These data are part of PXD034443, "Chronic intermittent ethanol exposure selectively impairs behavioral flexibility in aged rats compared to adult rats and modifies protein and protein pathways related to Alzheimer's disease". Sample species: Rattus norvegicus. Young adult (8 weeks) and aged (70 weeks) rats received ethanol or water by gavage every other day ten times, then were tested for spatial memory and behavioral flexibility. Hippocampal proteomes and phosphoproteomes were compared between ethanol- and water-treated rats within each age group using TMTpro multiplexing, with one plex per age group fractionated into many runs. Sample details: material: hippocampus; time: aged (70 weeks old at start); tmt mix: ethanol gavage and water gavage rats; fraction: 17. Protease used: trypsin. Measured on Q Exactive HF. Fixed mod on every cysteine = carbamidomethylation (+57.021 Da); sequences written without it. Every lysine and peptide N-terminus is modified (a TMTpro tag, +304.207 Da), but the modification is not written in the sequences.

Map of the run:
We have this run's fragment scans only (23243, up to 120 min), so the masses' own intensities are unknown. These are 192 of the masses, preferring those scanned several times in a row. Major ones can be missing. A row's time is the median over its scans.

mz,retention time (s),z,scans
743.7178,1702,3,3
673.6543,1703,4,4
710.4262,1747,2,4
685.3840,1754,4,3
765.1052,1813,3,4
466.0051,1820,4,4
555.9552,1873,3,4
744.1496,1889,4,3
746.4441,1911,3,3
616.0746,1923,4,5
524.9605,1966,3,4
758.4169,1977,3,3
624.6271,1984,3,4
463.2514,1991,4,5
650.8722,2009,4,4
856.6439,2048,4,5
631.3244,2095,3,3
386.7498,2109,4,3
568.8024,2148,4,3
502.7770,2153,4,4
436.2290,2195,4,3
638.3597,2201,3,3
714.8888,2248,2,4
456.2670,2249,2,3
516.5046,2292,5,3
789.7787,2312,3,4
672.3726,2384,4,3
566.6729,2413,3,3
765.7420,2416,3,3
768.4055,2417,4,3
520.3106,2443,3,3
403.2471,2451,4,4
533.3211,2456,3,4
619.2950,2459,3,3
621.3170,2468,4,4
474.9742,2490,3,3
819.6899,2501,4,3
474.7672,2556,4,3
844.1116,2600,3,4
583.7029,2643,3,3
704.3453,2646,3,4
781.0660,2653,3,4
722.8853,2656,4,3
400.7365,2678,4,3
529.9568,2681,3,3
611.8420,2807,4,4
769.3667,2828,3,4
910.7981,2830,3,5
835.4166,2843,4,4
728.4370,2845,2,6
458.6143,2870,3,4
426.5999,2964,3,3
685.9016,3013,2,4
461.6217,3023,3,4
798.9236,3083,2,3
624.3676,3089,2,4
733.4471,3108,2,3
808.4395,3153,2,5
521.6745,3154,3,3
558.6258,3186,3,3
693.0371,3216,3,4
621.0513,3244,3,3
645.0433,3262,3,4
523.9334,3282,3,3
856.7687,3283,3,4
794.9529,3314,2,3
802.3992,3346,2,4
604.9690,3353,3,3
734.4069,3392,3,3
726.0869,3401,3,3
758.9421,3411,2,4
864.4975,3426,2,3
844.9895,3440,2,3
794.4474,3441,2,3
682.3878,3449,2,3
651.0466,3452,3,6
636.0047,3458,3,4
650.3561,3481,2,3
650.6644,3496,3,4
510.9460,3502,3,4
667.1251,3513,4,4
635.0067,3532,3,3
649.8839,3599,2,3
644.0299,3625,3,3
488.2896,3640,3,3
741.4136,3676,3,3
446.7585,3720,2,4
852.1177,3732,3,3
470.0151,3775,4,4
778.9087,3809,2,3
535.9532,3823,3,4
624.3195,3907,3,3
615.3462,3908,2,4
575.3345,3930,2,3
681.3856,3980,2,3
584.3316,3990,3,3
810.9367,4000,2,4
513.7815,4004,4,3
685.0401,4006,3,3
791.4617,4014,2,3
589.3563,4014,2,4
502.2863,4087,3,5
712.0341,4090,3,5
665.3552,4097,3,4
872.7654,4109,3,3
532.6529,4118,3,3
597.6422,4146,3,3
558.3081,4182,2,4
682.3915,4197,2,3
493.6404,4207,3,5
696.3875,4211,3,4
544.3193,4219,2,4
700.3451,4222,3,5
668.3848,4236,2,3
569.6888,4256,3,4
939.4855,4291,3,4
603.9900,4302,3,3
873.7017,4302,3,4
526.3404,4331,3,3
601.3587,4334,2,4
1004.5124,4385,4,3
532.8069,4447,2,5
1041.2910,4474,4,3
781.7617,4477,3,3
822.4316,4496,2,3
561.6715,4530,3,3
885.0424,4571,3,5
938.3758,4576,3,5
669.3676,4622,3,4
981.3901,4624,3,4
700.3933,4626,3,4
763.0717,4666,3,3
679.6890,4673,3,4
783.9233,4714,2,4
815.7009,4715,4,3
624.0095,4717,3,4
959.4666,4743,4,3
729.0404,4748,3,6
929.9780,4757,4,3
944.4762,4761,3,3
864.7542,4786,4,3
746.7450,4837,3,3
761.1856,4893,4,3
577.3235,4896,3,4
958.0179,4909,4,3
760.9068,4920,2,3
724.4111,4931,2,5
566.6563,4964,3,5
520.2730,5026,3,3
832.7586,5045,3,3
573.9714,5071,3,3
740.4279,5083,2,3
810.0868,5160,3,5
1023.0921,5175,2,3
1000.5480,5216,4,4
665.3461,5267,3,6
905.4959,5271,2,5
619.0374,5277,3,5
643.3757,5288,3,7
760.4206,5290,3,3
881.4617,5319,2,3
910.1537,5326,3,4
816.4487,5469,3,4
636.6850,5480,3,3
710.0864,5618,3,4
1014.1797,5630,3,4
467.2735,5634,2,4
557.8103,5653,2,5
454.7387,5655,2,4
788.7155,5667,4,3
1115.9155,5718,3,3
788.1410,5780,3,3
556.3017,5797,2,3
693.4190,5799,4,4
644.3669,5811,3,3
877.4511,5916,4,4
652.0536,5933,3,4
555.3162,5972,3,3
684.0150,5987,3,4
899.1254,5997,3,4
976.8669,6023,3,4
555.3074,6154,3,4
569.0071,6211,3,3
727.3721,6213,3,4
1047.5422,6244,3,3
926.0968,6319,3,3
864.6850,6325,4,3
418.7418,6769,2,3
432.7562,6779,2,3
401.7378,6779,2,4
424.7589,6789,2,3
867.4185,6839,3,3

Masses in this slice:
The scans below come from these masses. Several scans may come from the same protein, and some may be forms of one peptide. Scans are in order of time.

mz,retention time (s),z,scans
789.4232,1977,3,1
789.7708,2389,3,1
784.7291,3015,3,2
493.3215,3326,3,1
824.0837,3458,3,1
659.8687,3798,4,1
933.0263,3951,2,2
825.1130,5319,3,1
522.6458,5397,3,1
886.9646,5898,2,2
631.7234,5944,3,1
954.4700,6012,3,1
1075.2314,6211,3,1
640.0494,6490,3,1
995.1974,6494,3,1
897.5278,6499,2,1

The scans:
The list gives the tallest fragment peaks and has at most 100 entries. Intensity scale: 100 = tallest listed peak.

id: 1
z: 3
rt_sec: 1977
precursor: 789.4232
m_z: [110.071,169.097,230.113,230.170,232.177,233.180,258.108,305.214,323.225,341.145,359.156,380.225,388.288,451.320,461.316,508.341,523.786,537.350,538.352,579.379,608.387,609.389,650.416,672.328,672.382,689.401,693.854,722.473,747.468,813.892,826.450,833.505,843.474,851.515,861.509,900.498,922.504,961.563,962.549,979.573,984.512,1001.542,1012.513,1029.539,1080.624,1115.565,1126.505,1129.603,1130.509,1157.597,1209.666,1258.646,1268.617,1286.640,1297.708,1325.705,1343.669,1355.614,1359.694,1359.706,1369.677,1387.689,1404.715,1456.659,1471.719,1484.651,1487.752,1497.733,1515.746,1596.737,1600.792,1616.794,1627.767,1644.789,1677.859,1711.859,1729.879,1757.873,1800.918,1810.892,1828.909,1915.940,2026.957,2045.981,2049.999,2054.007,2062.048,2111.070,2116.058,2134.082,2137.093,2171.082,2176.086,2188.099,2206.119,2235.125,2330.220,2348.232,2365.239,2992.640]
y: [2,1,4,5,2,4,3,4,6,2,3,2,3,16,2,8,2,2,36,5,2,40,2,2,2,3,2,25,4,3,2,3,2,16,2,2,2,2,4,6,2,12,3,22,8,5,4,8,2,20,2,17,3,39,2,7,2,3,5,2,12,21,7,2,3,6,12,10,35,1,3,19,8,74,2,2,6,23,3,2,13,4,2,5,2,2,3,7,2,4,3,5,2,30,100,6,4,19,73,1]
Annotated peaks: 230.113 [int. TQ], 258.108 [int. EQ], 305.214 [tag ion], 341.145 [int. PGGE], 359.156 [int. QET], 451.320 [y(1)], 461.316 [b(1)], 538.352 [y(2)], 609.389 [y(3)], 689.401 [b(5)], 722.473 [y(4)], 813.892 [b(14)-H2O 2+], 826.450 [b(7)-NH3], 833.505 [y(5)-H2O], 843.474 [b(7)], 851.515 [y(5)], 900.498 [b(8)], 961.563 [y(6)-H2O], 962.549 [y(6)-NH3], 979.573 [y(6)], 1001.542 [a(9)], 1012.513 [b(9)-NH3], 1029.539 [b(9)], 1080.624 [y(7)], 1129.603 [a(10)], 1157.597 [b(10)], 1209.666 [y(8)], 1258.646 [a(11)], 1286.640 [b(11)], 1359.694 [a(12)], 1369.677 [b(12)-H2O], 1387.689 [b(12)], 1487.752 [a(13)], 1497.733 [b(13)-H2O], 1515.746 [b(13)], 1616.794 [a(14)], 1627.767 [b(14)-NH3], 1644.789 [b(14)], 1677.859 [y(13)], 1729.879 [a(15)], 1757.873 [b(15)], 1800.918 [a(16)], 1810.892 [b(16)-H2O], 1828.909 [b(16)], 1915.940 [b(17)]
Peptide: RGGGGPGGEQETQELASK
Confidence in the match: very high, 99%
From: Transcriptional regulator protein Pur-beta (Purb, Q68A21)

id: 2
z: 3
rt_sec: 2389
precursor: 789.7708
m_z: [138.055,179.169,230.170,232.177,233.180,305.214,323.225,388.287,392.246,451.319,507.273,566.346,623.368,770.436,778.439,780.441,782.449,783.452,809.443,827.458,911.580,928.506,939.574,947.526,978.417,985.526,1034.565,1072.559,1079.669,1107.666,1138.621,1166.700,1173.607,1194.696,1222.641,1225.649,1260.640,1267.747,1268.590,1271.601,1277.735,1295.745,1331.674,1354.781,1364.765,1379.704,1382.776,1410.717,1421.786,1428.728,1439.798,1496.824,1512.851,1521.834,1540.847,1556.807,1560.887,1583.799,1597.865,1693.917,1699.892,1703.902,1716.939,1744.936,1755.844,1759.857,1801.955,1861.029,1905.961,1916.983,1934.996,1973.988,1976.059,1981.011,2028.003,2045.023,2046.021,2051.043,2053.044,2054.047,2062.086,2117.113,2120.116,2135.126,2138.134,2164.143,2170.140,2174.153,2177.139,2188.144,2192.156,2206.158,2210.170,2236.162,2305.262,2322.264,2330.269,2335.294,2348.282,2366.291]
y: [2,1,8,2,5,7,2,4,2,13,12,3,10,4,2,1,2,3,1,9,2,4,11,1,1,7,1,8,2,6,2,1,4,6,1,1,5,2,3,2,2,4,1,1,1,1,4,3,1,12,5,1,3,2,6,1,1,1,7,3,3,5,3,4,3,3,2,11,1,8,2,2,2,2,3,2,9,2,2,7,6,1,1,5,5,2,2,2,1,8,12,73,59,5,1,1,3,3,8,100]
Annotated peaks: 305.214 [tag ion], 392.246 [b(1)], 451.319 [y(1)], 507.273 [b(2)], 566.346 [y(2)], 623.368 [y(3)], 770.436 [y(4)], 809.443 [y(5)-H2O], 827.458 [y(5)], 911.580 [a(3)], 928.506 [y(6)], 939.574 [b(3)], 985.526 [y(7)], 1072.559 [y(8)], 1079.669 [a(5)], 1107.666 [b(5)], 1166.700 [a(6)], 1173.607 [y(9)], 1194.696 [b(6)], 1260.640 [y(10)], 1267.747 [a(7)], 1277.735 [b(7)-H2O], 1295.745 [b(7)], 1331.674 [y(11)], 1354.781 [a(8)], 1364.765 [b(8)-H2O], 1382.776 [b(8)], 1410.717 [y(12)-H2O], 1421.786 [b(9)-H2O], 1428.728 [y(12)], 1439.798 [b(9)], 1512.851 [a(10)], 1540.847 [b(10)], 1597.865 [b(11)], 1716.939 [a(12)], 1744.936 [b(12)], 1801.955 [b(13)], 1861.029 [y(13)], 1916.983 [b(14)], 1976.059 [y(14)]
Peptide: SDKPASTSGTGFGDK
Confidence in the match: very high, 99%
From: Nuclear pore complex protein Nup153 (Nup153, P49791)

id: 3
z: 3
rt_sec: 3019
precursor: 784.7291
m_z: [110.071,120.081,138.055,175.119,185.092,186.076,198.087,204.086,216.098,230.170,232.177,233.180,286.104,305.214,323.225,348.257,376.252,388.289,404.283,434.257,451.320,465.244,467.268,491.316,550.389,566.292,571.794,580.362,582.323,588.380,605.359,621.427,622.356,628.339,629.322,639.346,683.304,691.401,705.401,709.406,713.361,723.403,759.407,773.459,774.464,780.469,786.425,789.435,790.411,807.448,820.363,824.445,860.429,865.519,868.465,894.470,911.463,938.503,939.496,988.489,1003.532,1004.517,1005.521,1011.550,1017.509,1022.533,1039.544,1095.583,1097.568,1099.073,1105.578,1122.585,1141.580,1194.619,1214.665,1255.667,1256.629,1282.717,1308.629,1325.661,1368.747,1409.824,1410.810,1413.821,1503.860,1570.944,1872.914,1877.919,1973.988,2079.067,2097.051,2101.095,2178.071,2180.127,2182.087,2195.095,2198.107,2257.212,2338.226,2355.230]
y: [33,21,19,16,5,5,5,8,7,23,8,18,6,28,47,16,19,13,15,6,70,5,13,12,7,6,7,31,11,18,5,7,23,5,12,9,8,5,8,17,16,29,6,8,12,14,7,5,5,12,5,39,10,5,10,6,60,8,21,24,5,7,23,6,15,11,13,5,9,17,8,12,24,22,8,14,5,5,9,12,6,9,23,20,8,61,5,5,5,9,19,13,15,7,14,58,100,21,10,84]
Annotated peaks: 305.214 [tag ion], 404.283 [b(1)], 451.320 [y(1)], 491.316 [b(2)], 580.362 [y(2)], 622.356 [b(3)], 691.401 [y(3)-H2O], 709.406 [y(3)], 723.403 [b(4)], 824.445 [b(5)], 911.463 [y(5)], 938.503 [b(6)], 1011.550 [a(7)], 1039.544 [b(7)], 1097.568 [y(7)], 1122.585 [b(8)-H2O]
Peptide: VSMTTNTTDSVSDEEK
Confidence in the match: very high, 99%
From: Dual E2 ubiquitin-conjugating enzyme/E3 ubiquitin-protein ligase BIRC6 (Birc6, A0A0G2JZ53)

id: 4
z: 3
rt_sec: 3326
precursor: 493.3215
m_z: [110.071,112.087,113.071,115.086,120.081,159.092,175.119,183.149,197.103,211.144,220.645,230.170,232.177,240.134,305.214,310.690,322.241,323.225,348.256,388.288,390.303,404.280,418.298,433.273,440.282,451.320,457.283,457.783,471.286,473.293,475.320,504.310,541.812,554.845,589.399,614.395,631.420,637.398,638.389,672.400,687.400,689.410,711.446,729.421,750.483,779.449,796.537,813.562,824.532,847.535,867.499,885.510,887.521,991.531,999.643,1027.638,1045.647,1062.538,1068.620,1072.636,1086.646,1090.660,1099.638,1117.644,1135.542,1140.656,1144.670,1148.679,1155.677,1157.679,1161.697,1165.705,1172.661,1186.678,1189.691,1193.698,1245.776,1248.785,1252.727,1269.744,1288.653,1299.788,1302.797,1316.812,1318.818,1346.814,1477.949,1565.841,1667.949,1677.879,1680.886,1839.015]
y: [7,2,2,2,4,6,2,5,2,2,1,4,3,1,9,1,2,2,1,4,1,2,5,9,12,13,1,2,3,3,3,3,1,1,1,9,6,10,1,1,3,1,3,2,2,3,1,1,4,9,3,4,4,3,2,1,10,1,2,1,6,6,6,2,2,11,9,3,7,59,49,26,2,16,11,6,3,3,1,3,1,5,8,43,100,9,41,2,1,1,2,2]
Annotated peaks: 112.087 [Imm-R-NH3], 159.092 [Imm-W], 305.214 [tag ion], 310.690 [y(2)-NH3 2+], 390.303 [a(1)], 418.298 [b(1)], 451.320 [y(1)], 475.320 [b(2)], 614.395 [b(3)-NH3], 631.420 [b(3)], 637.398 [y(2)], 711.446 [b(4)-NH3], 750.483 [y(3)], 824.532 [b(5)-NH3], 847.535 [y(4)], 999.643 [a(6)], 1027.638 [b(6)], 1477.949 [p]
Peptide: LGRPLWK
Confidence in the match: high, 90%
From: Catechol-O-methyltransferase domain containing 1 (Predicted), isoform CRA_b (Comtd1_predicted, A6KKT6)

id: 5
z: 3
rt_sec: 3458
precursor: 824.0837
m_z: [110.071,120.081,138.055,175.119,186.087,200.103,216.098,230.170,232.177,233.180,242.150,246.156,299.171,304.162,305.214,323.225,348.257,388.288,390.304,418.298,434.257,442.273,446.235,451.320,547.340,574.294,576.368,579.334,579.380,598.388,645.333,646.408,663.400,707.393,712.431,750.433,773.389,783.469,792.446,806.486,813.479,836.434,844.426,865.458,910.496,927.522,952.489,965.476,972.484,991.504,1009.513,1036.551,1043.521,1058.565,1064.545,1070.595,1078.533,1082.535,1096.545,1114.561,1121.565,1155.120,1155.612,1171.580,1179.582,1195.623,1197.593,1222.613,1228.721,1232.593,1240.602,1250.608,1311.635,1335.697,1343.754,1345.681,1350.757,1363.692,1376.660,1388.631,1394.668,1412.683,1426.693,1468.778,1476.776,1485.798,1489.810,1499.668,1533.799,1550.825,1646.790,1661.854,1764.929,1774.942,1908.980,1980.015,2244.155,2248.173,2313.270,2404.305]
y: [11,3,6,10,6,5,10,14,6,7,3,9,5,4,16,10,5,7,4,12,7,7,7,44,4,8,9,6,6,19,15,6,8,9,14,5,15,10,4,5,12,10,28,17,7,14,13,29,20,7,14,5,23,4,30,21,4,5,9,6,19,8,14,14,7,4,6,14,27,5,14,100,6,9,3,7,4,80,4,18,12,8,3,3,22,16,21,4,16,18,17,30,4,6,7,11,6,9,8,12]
Annotated peaks: 120.081 [Imm-F], 305.214 [tag ion], 390.304 [a(1)], 418.298 [b(1)], 451.320 [y(1)], 576.368 [b(3)], 598.388 [y(2)], 663.400 [b(4)], 712.431 [y(3)], 750.433 [b(5)], 813.479 [y(4)], 865.458 [b(6)], 910.496 [y(5)-NH3], 927.522 [y(5)], 952.489 [b(7)], 991.504 [b(8)-H2O], 1009.513 [b(8)], 1058.565 [y(6)], 1078.533 [b(9)-H2O], 1096.545 [b(9)], 1179.582 [b(10)-H2O], 1197.593 [b(10)], 1311.635 [b(11)], 1394.668 [b(12)-H2O], 1412.683 [b(12)]
Peptide: LGTSSDSGSTNTMNTNFK
Confidence in the match: very high, 99%
From: Nuclear pore complex protein Nup153 (Nup153, P49791)

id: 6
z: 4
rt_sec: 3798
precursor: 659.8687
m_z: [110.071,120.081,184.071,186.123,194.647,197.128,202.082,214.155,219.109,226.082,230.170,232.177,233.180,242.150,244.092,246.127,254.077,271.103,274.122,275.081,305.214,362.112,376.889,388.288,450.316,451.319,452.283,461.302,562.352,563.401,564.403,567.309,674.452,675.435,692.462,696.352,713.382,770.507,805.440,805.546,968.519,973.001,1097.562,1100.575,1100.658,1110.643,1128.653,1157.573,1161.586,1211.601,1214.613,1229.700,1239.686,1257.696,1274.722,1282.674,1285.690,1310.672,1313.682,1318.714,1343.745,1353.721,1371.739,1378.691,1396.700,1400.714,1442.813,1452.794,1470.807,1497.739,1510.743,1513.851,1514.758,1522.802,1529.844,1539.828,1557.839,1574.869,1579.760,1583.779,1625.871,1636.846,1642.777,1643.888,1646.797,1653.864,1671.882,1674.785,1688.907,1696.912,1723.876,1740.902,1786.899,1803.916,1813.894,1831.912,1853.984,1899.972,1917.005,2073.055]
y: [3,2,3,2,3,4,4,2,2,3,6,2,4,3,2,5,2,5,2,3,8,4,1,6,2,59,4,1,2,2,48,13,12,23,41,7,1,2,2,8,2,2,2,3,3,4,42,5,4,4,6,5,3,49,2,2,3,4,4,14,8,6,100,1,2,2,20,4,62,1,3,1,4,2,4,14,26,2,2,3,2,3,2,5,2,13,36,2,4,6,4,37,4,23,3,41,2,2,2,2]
Annotated peaks: 120.081 [Imm-F], 184.071 [int. SN-H2O], 202.082 [int. SN], 214.155 [int. IQ-CO], 226.082 [int. EN-H2O], 242.150 [int. IQ], 244.092 [int. EN], 246.127 [int. CI-CO], 274.122 [int. CI], 275.081 [int. NC], 305.214 [tag ion], 362.112 [int. SNC], 451.319 [y(1)], 452.283 [b(1)], 562.352 [int. EK], 564.403 [y(2)], 567.309 [b(2)], 674.452 [y(3)-H2O], 675.435 [y(3)-NH3], 692.462 [y(3)], 696.352 [b(3)], 805.440 [int. EKEN], 805.546 [y(4)], 973.001 [b(11) 2+], 1100.658 [a(4)], 1110.643 [b(4)-H2O], 1128.653 [b(4)], 1229.700 [a(5)], 1239.686 [b(5)-H2O], 1257.696 [b(5)], 1343.745 [a(6)], 1353.721 [b(6)-H2O], 1371.739 [b(6)], 1442.813 [a(7)], 1452.794 [b(7)-H2O], 1470.807 [b(7)], 1529.844 [a(8)], 1539.828 [b(8)-H2O], 1557.839 [b(8)], 1643.888 [a(9)], 1653.864 [b(9)-H2O], 1671.882 [b(9)], 1803.916 [a(10)], 1813.894 [b(10)-H2O], 1831.912 [b(10)], 2073.055 [b(12)]
Peptide: FDEKENVSNCIQLK
Confidence in the match: very high, 99%
From: Malignant T-cell-amplified sequence 1 (Mcts1, Q4G009)

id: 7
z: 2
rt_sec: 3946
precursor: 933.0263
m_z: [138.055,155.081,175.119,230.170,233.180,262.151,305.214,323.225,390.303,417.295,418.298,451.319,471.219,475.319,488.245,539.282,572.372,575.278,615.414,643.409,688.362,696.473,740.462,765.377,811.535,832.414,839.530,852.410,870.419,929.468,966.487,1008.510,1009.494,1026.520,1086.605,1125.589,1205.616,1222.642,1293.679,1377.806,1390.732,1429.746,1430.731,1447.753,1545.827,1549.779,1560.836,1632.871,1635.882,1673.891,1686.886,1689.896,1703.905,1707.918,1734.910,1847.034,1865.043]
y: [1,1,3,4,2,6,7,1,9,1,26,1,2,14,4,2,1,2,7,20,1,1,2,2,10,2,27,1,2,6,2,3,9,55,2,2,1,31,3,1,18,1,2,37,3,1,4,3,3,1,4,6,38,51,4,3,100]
Annotated peaks: 155.081 [int. GP], 175.119 [y(1)], 262.151 [y(2)], 305.214 [tag ion], 390.303 [a(1)], 418.298 [b(1)], 471.219 [y(4)-NH3], 475.319 [b(2)], 488.245 [y(4)], 539.282 [int. PPGSLS], 572.372 [b(3)], 575.278 [y(5)], 615.414 [a(4)], 643.409 [b(4)], 688.362 [y(6)], 740.462 [b(5)], 811.535 [a(6)], 832.414 [y(8)], 839.530 [b(6)], 929.468 [y(9)], 1008.510 [y(10)-H2O], 1009.494 [y(10)-NH3], 1026.520 [y(10)], 1125.589 [y(11)], 1205.616 [y(12)-NH3], 1222.642 [y(12)], 1293.679 [y(13)], 1377.806 [b(12)], 1390.732 [y(14)], 1429.746 [y(15)-H2O], 1430.731 [y(15)-NH3], 1447.753 [y(15)], 1865.043 [p]
Peptide: LGPAPVPPGSLSPESR
Confidence in the match: very high, 99%
From: ADP-dependent glucokinase (Adpgk, G3V784)

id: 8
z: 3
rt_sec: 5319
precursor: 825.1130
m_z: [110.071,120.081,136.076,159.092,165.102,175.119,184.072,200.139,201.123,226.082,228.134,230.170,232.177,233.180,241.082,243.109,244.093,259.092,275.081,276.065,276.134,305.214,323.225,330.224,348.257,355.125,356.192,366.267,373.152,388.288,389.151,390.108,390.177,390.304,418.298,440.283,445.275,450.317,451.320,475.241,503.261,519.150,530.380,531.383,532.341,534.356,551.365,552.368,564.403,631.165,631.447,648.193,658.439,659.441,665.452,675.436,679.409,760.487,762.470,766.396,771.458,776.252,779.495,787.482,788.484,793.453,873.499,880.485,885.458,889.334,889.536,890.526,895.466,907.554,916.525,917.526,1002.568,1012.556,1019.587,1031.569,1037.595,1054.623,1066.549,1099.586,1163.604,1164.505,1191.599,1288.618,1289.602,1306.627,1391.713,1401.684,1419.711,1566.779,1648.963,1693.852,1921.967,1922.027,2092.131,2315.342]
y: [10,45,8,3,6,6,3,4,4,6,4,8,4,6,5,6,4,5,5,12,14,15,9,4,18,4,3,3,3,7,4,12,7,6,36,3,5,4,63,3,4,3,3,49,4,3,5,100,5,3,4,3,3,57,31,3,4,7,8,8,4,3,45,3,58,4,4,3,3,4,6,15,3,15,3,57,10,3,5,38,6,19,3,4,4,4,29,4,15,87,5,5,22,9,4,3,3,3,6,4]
Annotated peaks: 120.081 [Imm-F], 200.139 [int. NL-CO], 226.082 [int. EN-H2O], 228.134 [int. NL], 241.082 [int. EE-H2O], 243.109 [int. QN], 244.093 [int. EN], 259.092 [int. EE], 275.081 [int. NC], 276.065 [int. CD], 276.134 [int. FQ], 305.214 [tag ion], 356.192 [int. QNL], 389.151 [int. CDI], 390.108 [int. NCD], 390.177 [int. FQN], 390.304 [a(1)], 418.298 [b(1)], 445.275 [y(5)-H2O 2+], 451.320 [y(1)], 503.261 [int. IFQN], 519.150 [int. ENCD], 531.383 [b(2)], 534.356 [y(2)-H2O], 552.368 [y(2)], 631.447 [a(3)], 659.441 [b(3)], 665.452 [y(3)], 760.487 [a(4)], 762.470 [y(4)-NH3], 771.458 [b(4)-NH3], 779.495 [y(4)], 788.484 [b(4)], 889.536 [y(5)-H2O], 890.526 [y(5)-NH3], 907.554 [y(5)], 917.526 [b(5)], 1031.569 [b(6)], 1037.595 [y(6)-NH3], 1054.623 [y(6)], 1163.604 [a(7)], 1191.599 [b(7)], 1288.618 [b(8)-H2O], 1289.602 [b(8)-NH3], 1306.627 [b(8)], 1391.713 [a(9)], 1419.711 [b(9)], 1566.779 [b(10)], 1921.967 [b(13)]
Peptide: LLQEENCDIFQNLTK
Confidence in the match: very high, 99%
From: 3',5'-cyclic-AMP phosphodiesterase 4D (Pde4d, P14270)

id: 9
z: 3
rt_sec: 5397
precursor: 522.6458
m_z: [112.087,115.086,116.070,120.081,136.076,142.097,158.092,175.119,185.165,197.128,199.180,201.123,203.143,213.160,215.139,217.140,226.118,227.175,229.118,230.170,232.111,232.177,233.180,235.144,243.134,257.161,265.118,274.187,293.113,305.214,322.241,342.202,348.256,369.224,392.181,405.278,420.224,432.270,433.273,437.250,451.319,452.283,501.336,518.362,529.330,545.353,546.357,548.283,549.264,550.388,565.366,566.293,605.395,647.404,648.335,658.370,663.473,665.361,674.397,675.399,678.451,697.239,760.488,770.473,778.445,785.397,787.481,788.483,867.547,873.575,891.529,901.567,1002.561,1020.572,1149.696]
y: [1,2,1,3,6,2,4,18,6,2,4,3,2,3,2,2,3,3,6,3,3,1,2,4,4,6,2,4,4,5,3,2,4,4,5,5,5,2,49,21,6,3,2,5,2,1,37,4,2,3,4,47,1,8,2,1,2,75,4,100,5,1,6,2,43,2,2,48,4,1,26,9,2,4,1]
Annotated peaks: 112.087 [Imm-R-NH3], 136.076 [Imm-Y], 158.092 [y(1)-NH3], 175.119 [y(1)], 185.165 [int. LV-CO], 199.180 [int. LL-CO], 201.123 [int. VE-CO], 213.160 [int. LV], 215.139 [int. LE-CO], 227.175 [int. LL], 229.118 [int. VE], 243.134 [int. LE], 257.161 [y(2)-NH3], 265.118 [int. EY-CO], 274.187 [y(2)], 293.113 [int. EY], 305.214 [tag ion], 342.202 [int. LVE], 392.181 [int. VEY], 405.278 [a(1)], 420.224 [y(3)-NH3], 433.273 [b(1)], 437.250 [y(3)], 518.362 [a(2)], 529.330 [b(2)-NH3], 546.357 [b(2)], 548.283 [y(4)-H2O], 549.264 [y(4)-NH3], 566.293 [y(4)], 647.404 [a(3)], 648.335 [y(5)-NH3], 658.370 [b(3)-NH3], 665.361 [y(5)], 675.399 [b(3)], 760.488 [a(4)], 770.473 [b(4)-H2O], 778.445 [y(6)], 788.483 [b(4)], 873.575 [a(5)], 891.529 [y(7)], 901.567 [b(5)], 1002.561 [y(8)-H2O], 1020.572 [y(8)]
Peptide: QLELLVEYVR
Confidence in the match: very high, 99%
From: RCG37273, isoform CRA_a (Uqcc1, M0RAB6)

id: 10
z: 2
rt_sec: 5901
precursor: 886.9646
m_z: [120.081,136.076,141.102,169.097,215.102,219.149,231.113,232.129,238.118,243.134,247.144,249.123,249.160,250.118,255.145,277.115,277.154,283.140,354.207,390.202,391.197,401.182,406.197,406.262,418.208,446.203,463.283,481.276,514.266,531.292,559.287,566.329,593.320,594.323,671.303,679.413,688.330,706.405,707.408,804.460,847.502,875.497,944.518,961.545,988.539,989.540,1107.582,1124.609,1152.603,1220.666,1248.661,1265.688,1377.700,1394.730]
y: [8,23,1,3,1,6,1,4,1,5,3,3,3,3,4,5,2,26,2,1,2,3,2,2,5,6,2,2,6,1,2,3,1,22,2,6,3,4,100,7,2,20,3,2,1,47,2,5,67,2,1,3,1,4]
Annotated peaks: 120.081 [Imm-F], 136.076 [Imm-Y], 141.102 [int. PA-CO], 169.097 [int. PA], 215.102 [y(2)-NH3], 219.149 [int. FV-CO], 232.129 [y(2)], 243.134 [int. IE], 247.144 [int. FV], 249.160 [int. YI-CO], 277.154 [int. YI], 283.140 [int. PAN], 390.202 [int. IEF], 391.197 [int. NYI], 406.197 [int. YIE], 406.262 [b(1)], 446.203 [int. PANY], 463.283 [b(2)], 559.287 [int. PANYI], 566.329 [a(3)], 594.323 [b(3)], 679.413 [a(4)], 688.330 [int. PANYIE], 707.408 [b(4)], 804.460 [b(5)], 847.502 [a(6)], 875.497 [b(6)], 961.545 [a(7)], 989.540 [b(7)], 1124.609 [a(8)], 1152.603 [b(8)], 1248.661 [b(9)-NH3], 1265.688 [b(9)], 1377.700 [b(10)-NH3], 1394.730 [b(10)]
Peptide: TGMLPANYIEFVN
Confidence in the match: very high, 99%
From: Lasp-2 (Nebl, A6JM82)

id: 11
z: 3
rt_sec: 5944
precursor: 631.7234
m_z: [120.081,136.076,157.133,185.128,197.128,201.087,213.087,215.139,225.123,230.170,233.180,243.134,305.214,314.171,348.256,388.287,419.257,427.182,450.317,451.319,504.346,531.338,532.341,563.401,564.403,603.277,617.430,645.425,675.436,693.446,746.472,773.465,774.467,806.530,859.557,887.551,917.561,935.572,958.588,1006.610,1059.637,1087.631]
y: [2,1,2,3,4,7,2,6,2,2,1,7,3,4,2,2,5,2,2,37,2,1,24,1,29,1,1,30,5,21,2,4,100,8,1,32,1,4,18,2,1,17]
Annotated peaks: 157.133 [int. LA-CO], 185.128 [int. LA], 201.087 [int. AE], 215.139 [int. IE-CO], 225.123 [int. IE-H2O], 243.134 [int. IE], 305.214 [tag ion], 314.171 [int. ELA], 419.257 [b(1)], 451.319 [y(1)], 504.346 [a(2)], 532.341 [b(2)], 564.403 [y(2)], 617.430 [a(3)], 645.425 [b(3)], 675.436 [y(3)-H2O], 693.446 [y(3)], 746.472 [a(4)], 774.467 [b(4)], 806.530 [y(4)], 859.557 [a(5)], 887.551 [b(5)], 917.561 [y(5)-H2O], 935.572 [y(5)], 958.588 [b(6)], 1006.610 [y(6)], 1059.637 [a(7)], 1087.631 [b(7)]
Peptide: NLIELAELELK
Confidence in the match: very high, 99%
From: Sorting nexin (Snx32, F1LU14)

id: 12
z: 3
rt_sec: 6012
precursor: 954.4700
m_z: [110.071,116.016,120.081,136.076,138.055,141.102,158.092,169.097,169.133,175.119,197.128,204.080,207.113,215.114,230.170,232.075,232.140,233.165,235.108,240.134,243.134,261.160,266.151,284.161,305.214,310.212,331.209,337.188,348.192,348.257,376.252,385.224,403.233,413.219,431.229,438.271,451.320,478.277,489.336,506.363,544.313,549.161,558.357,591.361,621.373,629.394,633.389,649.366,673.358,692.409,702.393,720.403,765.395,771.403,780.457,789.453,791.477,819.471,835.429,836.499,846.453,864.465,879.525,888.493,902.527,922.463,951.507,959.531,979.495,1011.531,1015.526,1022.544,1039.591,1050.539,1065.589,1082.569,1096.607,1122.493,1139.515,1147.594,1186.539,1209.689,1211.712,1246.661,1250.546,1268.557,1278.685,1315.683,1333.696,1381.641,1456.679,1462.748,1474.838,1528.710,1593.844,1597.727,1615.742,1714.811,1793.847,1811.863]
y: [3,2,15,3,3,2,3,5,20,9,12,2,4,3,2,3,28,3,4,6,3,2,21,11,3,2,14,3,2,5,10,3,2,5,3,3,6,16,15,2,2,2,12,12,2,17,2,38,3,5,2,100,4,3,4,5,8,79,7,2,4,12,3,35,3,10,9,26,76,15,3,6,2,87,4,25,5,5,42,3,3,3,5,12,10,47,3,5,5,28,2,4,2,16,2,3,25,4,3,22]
Annotated peaks: 120.081 [Imm-F], 141.102 [int. AP-CO], 158.092 [y(1)-NH3], 169.097 [int. AP], 169.133 [int. PV-CO], 175.119 [y(1)], 197.128 [int. PV], 204.080 [int. CA-CO], 207.113 [int. SF-CO], 215.114 [y(2)-NH3], 232.075 [int. CA], 232.140 [y(2)], 233.165 [int. FL-CO], 235.108 [int. SF], 243.134 [int. LE], 261.160 [int. FL], 266.151 [int. PVS-H2O], 284.161 [int. PVS], 305.214 [tag ion], 331.209 [y(3)], 348.192 [int. SFL], 348.257 [a(1)], 376.252 [b(1)], 431.229 [int. PVSF], 478.277 [y(4)], 489.336 [b(2)], 544.313 [int. PVSFL], 591.361 [y(5)], 621.373 [a(3)], 649.366 [b(3)], 673.358 [int. PVSFLE], 692.409 [a(4)], 702.393 [b(4)-H2O], 720.403 [b(4)], 791.477 [a(5)], 819.471 [b(5)], 835.429 [y(7)], 922.463 [y(8)], 951.507 [a(6)], 979.495 [b(6)], 1022.544 [a(7)], 1050.539 [b(7)], 1122.493 [y(10)-NH3], 1139.515 [y(10)], 1147.594 [b(8)], 1246.661 [b(9)], 1250.546 [y(11)-H2O], 1268.557 [y(11)], 1315.683 [b(10)-H2O], 1333.696 [b(10)], 1381.641 [y(12)], 1462.748 [b(11)-H2O], 1528.710 [y(13)], 1593.844 [b(12)], 1597.727 [y(14)-H2O], 1615.742 [y(14)], 1714.811 [y(15)], 1793.847 [y(16)-H2O], 1811.863 [y(16)]
Peptide: ALCAVCAPVSFLECGSDELFVGR
Confidence in the match: very high, 99%
From: LanC-like protein 3 (Lancl3, D3ZG98)

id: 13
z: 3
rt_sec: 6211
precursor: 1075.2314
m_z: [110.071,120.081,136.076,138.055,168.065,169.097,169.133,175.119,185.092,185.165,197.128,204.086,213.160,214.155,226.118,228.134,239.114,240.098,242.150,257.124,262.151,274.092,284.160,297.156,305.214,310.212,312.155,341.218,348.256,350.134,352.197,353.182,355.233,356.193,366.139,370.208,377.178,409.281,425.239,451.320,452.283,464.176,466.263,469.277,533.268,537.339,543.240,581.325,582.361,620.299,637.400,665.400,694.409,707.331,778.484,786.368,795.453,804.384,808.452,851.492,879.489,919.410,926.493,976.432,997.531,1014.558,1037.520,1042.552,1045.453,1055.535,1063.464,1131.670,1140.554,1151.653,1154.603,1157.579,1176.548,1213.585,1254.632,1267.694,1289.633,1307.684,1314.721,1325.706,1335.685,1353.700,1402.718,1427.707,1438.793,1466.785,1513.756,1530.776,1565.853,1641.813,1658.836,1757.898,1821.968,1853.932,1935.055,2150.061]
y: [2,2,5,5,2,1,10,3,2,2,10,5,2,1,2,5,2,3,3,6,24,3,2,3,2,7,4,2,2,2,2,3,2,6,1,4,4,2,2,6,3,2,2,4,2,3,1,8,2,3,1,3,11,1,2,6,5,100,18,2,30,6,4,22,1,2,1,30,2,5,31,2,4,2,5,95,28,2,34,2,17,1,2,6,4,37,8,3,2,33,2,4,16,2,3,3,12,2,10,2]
Annotated peaks: 120.081 [Imm-F], 136.076 [Imm-Y], 169.133 [int. PV-CO], 175.119 [y(1)], 185.092 [int. PS], 185.165 [int. VI-CO], 197.128 [int. PV], 213.160 [int. VI], 214.155 [int. QL-CO], 228.134 [int. IN], 242.150 [int. QL], 257.124 [int. QQ], 262.151 [y(2)], 305.214 [tag ion], 310.212 [int. PVI], 312.155 [int. DPV], 341.218 [int. IVQ], 350.134 [int. AYD], 355.233 [int. QLI], 356.193 [int. VQQ], 370.208 [int. QQL], 377.178 [y(3)], 409.281 [int. PVIV], 425.239 [int. DPVI], 452.283 [b(1)], 464.176 [int. NAYD], 469.277 [int. IVQQ], 533.268 [y(5)], 537.339 [int. PVIVQ], 543.240 [int. PSSGVD], 581.325 [b(2)], 620.299 [y(6)], 665.400 [int. PVIVQQ], 694.409 [b(3)], 707.331 [y(7)], 786.368 [y(8)-H2O], 804.384 [y(8)], 808.452 [b(4)], 851.492 [a(5)], 879.489 [b(5)], 919.410 [y(9)], 976.432 [y(10)], 1014.558 [a(6)], 1042.552 [b(6)], 1045.453 [y(11)-H2O], 1063.464 [y(11)], 1140.554 [b(7)-NH3], 1157.579 [b(7)], 1176.548 [y(12)], 1254.632 [b(8)], 1289.633 [y(13)], 1325.706 [a(9)], 1335.685 [b(9)-H2O], 1353.700 [b(9)], 1402.718 [y(14)], 1438.793 [a(10)], 1466.785 [b(10)], 1513.756 [y(15)-NH3], 1530.776 [y(15)], 1565.853 [b(11)], 1641.813 [y(16)-NH3], 1658.836 [y(16)], 1757.898 [y(17)], 1821.968 [b(13)], 1935.055 [b(14)]
Peptide: FEINAYDPVIVQQLILSGDPSSGVDSR
Confidence in the match: very high, 99%
From: Dual E2 ubiquitin-conjugating enzyme/E3 ubiquitin-protein ligase BIRC6 (Birc6, A0A0G2JZ53)

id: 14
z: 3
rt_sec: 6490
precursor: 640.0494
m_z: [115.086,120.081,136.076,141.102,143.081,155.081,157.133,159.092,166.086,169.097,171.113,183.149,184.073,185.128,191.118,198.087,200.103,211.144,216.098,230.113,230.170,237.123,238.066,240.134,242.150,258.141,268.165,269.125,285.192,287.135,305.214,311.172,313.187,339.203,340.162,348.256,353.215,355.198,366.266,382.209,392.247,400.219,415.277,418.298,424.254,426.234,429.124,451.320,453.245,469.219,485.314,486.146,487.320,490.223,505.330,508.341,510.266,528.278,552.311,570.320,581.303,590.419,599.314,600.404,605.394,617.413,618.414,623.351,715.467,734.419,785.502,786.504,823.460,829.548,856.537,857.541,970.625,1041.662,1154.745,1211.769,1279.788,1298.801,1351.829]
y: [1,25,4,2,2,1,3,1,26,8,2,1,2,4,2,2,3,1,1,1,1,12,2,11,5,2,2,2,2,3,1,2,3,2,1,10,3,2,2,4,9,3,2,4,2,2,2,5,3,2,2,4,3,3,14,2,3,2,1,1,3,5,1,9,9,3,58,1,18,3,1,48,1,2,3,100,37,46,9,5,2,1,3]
Annotated peaks: 115.086 [int. AA-CO], 120.081 [Imm-F], 141.102 [int. PA-CO], 143.081 [int. AA], 157.133 [int. AL-CO], 166.086 [y(1)], 169.097 [int. PA], 171.113 [int. LG], 183.149 [int. IP-CO], 185.128 [int. AL], 198.087 [int. GSA-H2O], 200.103 [int. GAA], 211.144 [int. IP], 216.098 [int. GSA], 230.113 [int. SAA], 237.123 [y(2)], 240.134 [int. PAA], 242.150 [int. ALG], 287.135 [int. GSAA], 305.214 [tag ion], 313.187 [int. AALG], 353.215 [int. IPAA], 418.298 [b(1)], 424.254 [int. PAALA], 487.320 [b(2)-H2O], 505.330 [b(2)], 590.419 [a(3)], 600.404 [b(3)-H2O], 618.414 [b(3)], 715.467 [b(4)], 786.504 [b(5)], 829.548 [a(6)], 857.541 [b(6)], 970.625 [b(7)], 1041.662 [b(8)], 1154.745 [b(9)], 1211.769 [b(10)], 1298.801 [b(11)], 1351.829 [b(12)-H2O]
Peptide: LSIPAALALGSAALGAAF
Confidence in the match: very high, 99%
From: Catechol-O-methyltransferase domain containing 1 (Predicted), isoform CRA_b (Comtd1_predicted, A6KKT6)

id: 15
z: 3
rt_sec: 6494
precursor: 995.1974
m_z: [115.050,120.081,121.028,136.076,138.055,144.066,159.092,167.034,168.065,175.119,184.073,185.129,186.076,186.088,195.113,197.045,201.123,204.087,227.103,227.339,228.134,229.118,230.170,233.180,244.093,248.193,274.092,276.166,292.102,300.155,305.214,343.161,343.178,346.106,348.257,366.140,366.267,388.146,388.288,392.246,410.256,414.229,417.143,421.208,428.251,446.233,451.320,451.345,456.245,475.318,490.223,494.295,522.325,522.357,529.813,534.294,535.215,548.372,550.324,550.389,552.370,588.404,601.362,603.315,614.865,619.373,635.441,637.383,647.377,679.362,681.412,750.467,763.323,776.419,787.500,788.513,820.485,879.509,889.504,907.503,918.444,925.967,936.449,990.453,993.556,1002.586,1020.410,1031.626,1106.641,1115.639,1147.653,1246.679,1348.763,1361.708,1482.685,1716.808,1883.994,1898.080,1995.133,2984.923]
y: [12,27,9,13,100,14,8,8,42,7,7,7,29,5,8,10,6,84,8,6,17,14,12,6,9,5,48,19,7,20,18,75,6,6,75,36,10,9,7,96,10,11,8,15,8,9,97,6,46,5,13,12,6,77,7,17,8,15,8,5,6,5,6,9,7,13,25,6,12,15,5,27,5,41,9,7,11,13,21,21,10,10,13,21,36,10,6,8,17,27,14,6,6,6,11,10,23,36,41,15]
Annotated peaks: nothing assigned
Peptide: unknown

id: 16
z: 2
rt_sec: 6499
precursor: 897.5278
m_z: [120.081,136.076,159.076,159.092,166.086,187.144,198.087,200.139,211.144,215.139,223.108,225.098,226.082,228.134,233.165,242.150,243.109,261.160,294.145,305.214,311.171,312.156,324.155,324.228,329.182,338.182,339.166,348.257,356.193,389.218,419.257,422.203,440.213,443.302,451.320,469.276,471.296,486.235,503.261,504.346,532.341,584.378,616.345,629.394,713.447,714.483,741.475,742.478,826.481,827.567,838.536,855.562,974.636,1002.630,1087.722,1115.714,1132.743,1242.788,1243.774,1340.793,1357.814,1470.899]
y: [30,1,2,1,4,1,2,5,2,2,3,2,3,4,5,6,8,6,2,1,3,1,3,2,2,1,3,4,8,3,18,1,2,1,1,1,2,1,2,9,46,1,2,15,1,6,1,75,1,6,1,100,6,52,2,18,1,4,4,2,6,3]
Annotated peaks: 120.081 [Imm-F], 159.076 [int. TG], 166.086 [y(1)], 187.144 [int. IT-CO], 200.139 [int. NI-CO], 211.144 [int. IP], 215.139 [int. IT], 223.108 [y(2)], 228.134 [int. NI], 233.165 [int. LF-CO], 242.150 [int. LQ], 243.109 [int. QN], 261.160 [int. LF], 305.214 [tag ion], 311.171 [int. NIT-H2O], 324.155 [y(3)], 324.228 [int. IPL], 329.182 [int. NIT], 356.193 [int. LQN], 389.218 [int. FLQ], 419.257 [b(1)], 469.276 [int. LQNI], 471.296 [int. PLLF], 503.261 [int. FLQN], 504.346 [a(2)], 532.341 [b(2)], 584.378 [int. PLLFL], 629.394 [b(3)], 714.483 [a(4)], 742.478 [b(4)], 827.567 [a(5)], 838.536 [b(5)-NH3], 855.562 [b(5)], 974.636 [a(6)], 1002.630 [b(6)], 1087.722 [a(7)], 1115.714 [b(7)], 1243.774 [b(8)], 1340.793 [b(9)-NH3], 1357.814 [b(9)], 1470.899 [b(10)]
Peptide: NIPLLFLQNITGF
Confidence in the match: very high, 99%
From: Methylcrotonoyl-CoA carboxylase beta chain, mitochondrial (Mccc2, Q5XIT9)

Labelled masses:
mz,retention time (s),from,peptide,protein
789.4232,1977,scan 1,RGGGGPGGEQETQELASK,Purb
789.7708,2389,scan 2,SDKPASTSGTGFGDK,Nup153
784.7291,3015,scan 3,VSMTTNTTDSVSDEEK,Birc6
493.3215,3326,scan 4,LGRPLWK,"Catechol-O-methyltransferase domain containing 1 (Predicted), isoform CRA_b (A6KKT6)"
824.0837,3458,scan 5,LGTSSDSGSTNTMNTNFK,Nup153
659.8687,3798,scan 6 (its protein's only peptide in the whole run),FDEKENVSNCIQLK,Mcts1 (rests on one peptide)
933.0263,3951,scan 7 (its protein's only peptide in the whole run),LGPAPVPPGSLSPESR,Adpgk (rests on one peptide)
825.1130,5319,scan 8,LLQEENCDIFQNLTK,Pde4d
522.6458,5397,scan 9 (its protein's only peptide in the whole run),QLELLVEYVR,Uqcc1 (rests on one peptide)
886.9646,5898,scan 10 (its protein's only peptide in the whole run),TGMLPANYIEFVN,Nebl (rests on one peptide)
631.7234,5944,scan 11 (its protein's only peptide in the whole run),NLIELAELELK,Snx32 (rests on one peptide)
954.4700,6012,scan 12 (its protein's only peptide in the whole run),ALCAVCAPVSFLECGSDELFVGR,Lancl3 (rests on one peptide)
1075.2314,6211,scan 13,FEINAYDPVIVQQLILSGDPSSGVDSR,Birc6
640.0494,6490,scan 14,LSIPAALALGSAALGAAF,"Catechol-O-methyltransferase domain containing 1 (Predicted), isoform CRA_b (A6KKT6)"
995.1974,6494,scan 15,unassigned,-
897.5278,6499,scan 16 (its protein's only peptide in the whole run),NIPLLFLQNITGF,Mccc2 (rests on one peptide)

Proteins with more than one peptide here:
- Scans 2 and 5: 2 peptides of Nuclear pore complex protein Nup153 (Nup153, P49791). These scans cover residues 703-717 and 927-944 of its 1468 residues.
- Scans 3 and 13: 2 peptides of Dual E2 ubiquitin-conjugating enzyme/E3 ubiquitin-protein ligase BIRC6 (Birc6, A0A0G2JZ53). These scans cover residues 484-510 and 3034-3049 of its 4949 residues.
- Scans 4 and 14: 2 peptides of Catechol-O-methyltransferase domain containing 1 (Predicted), isoform CRA_b (Comtd1_predicted, A6KKT6). These scans cover residues 8-25 and 142-148 of its 167 residues.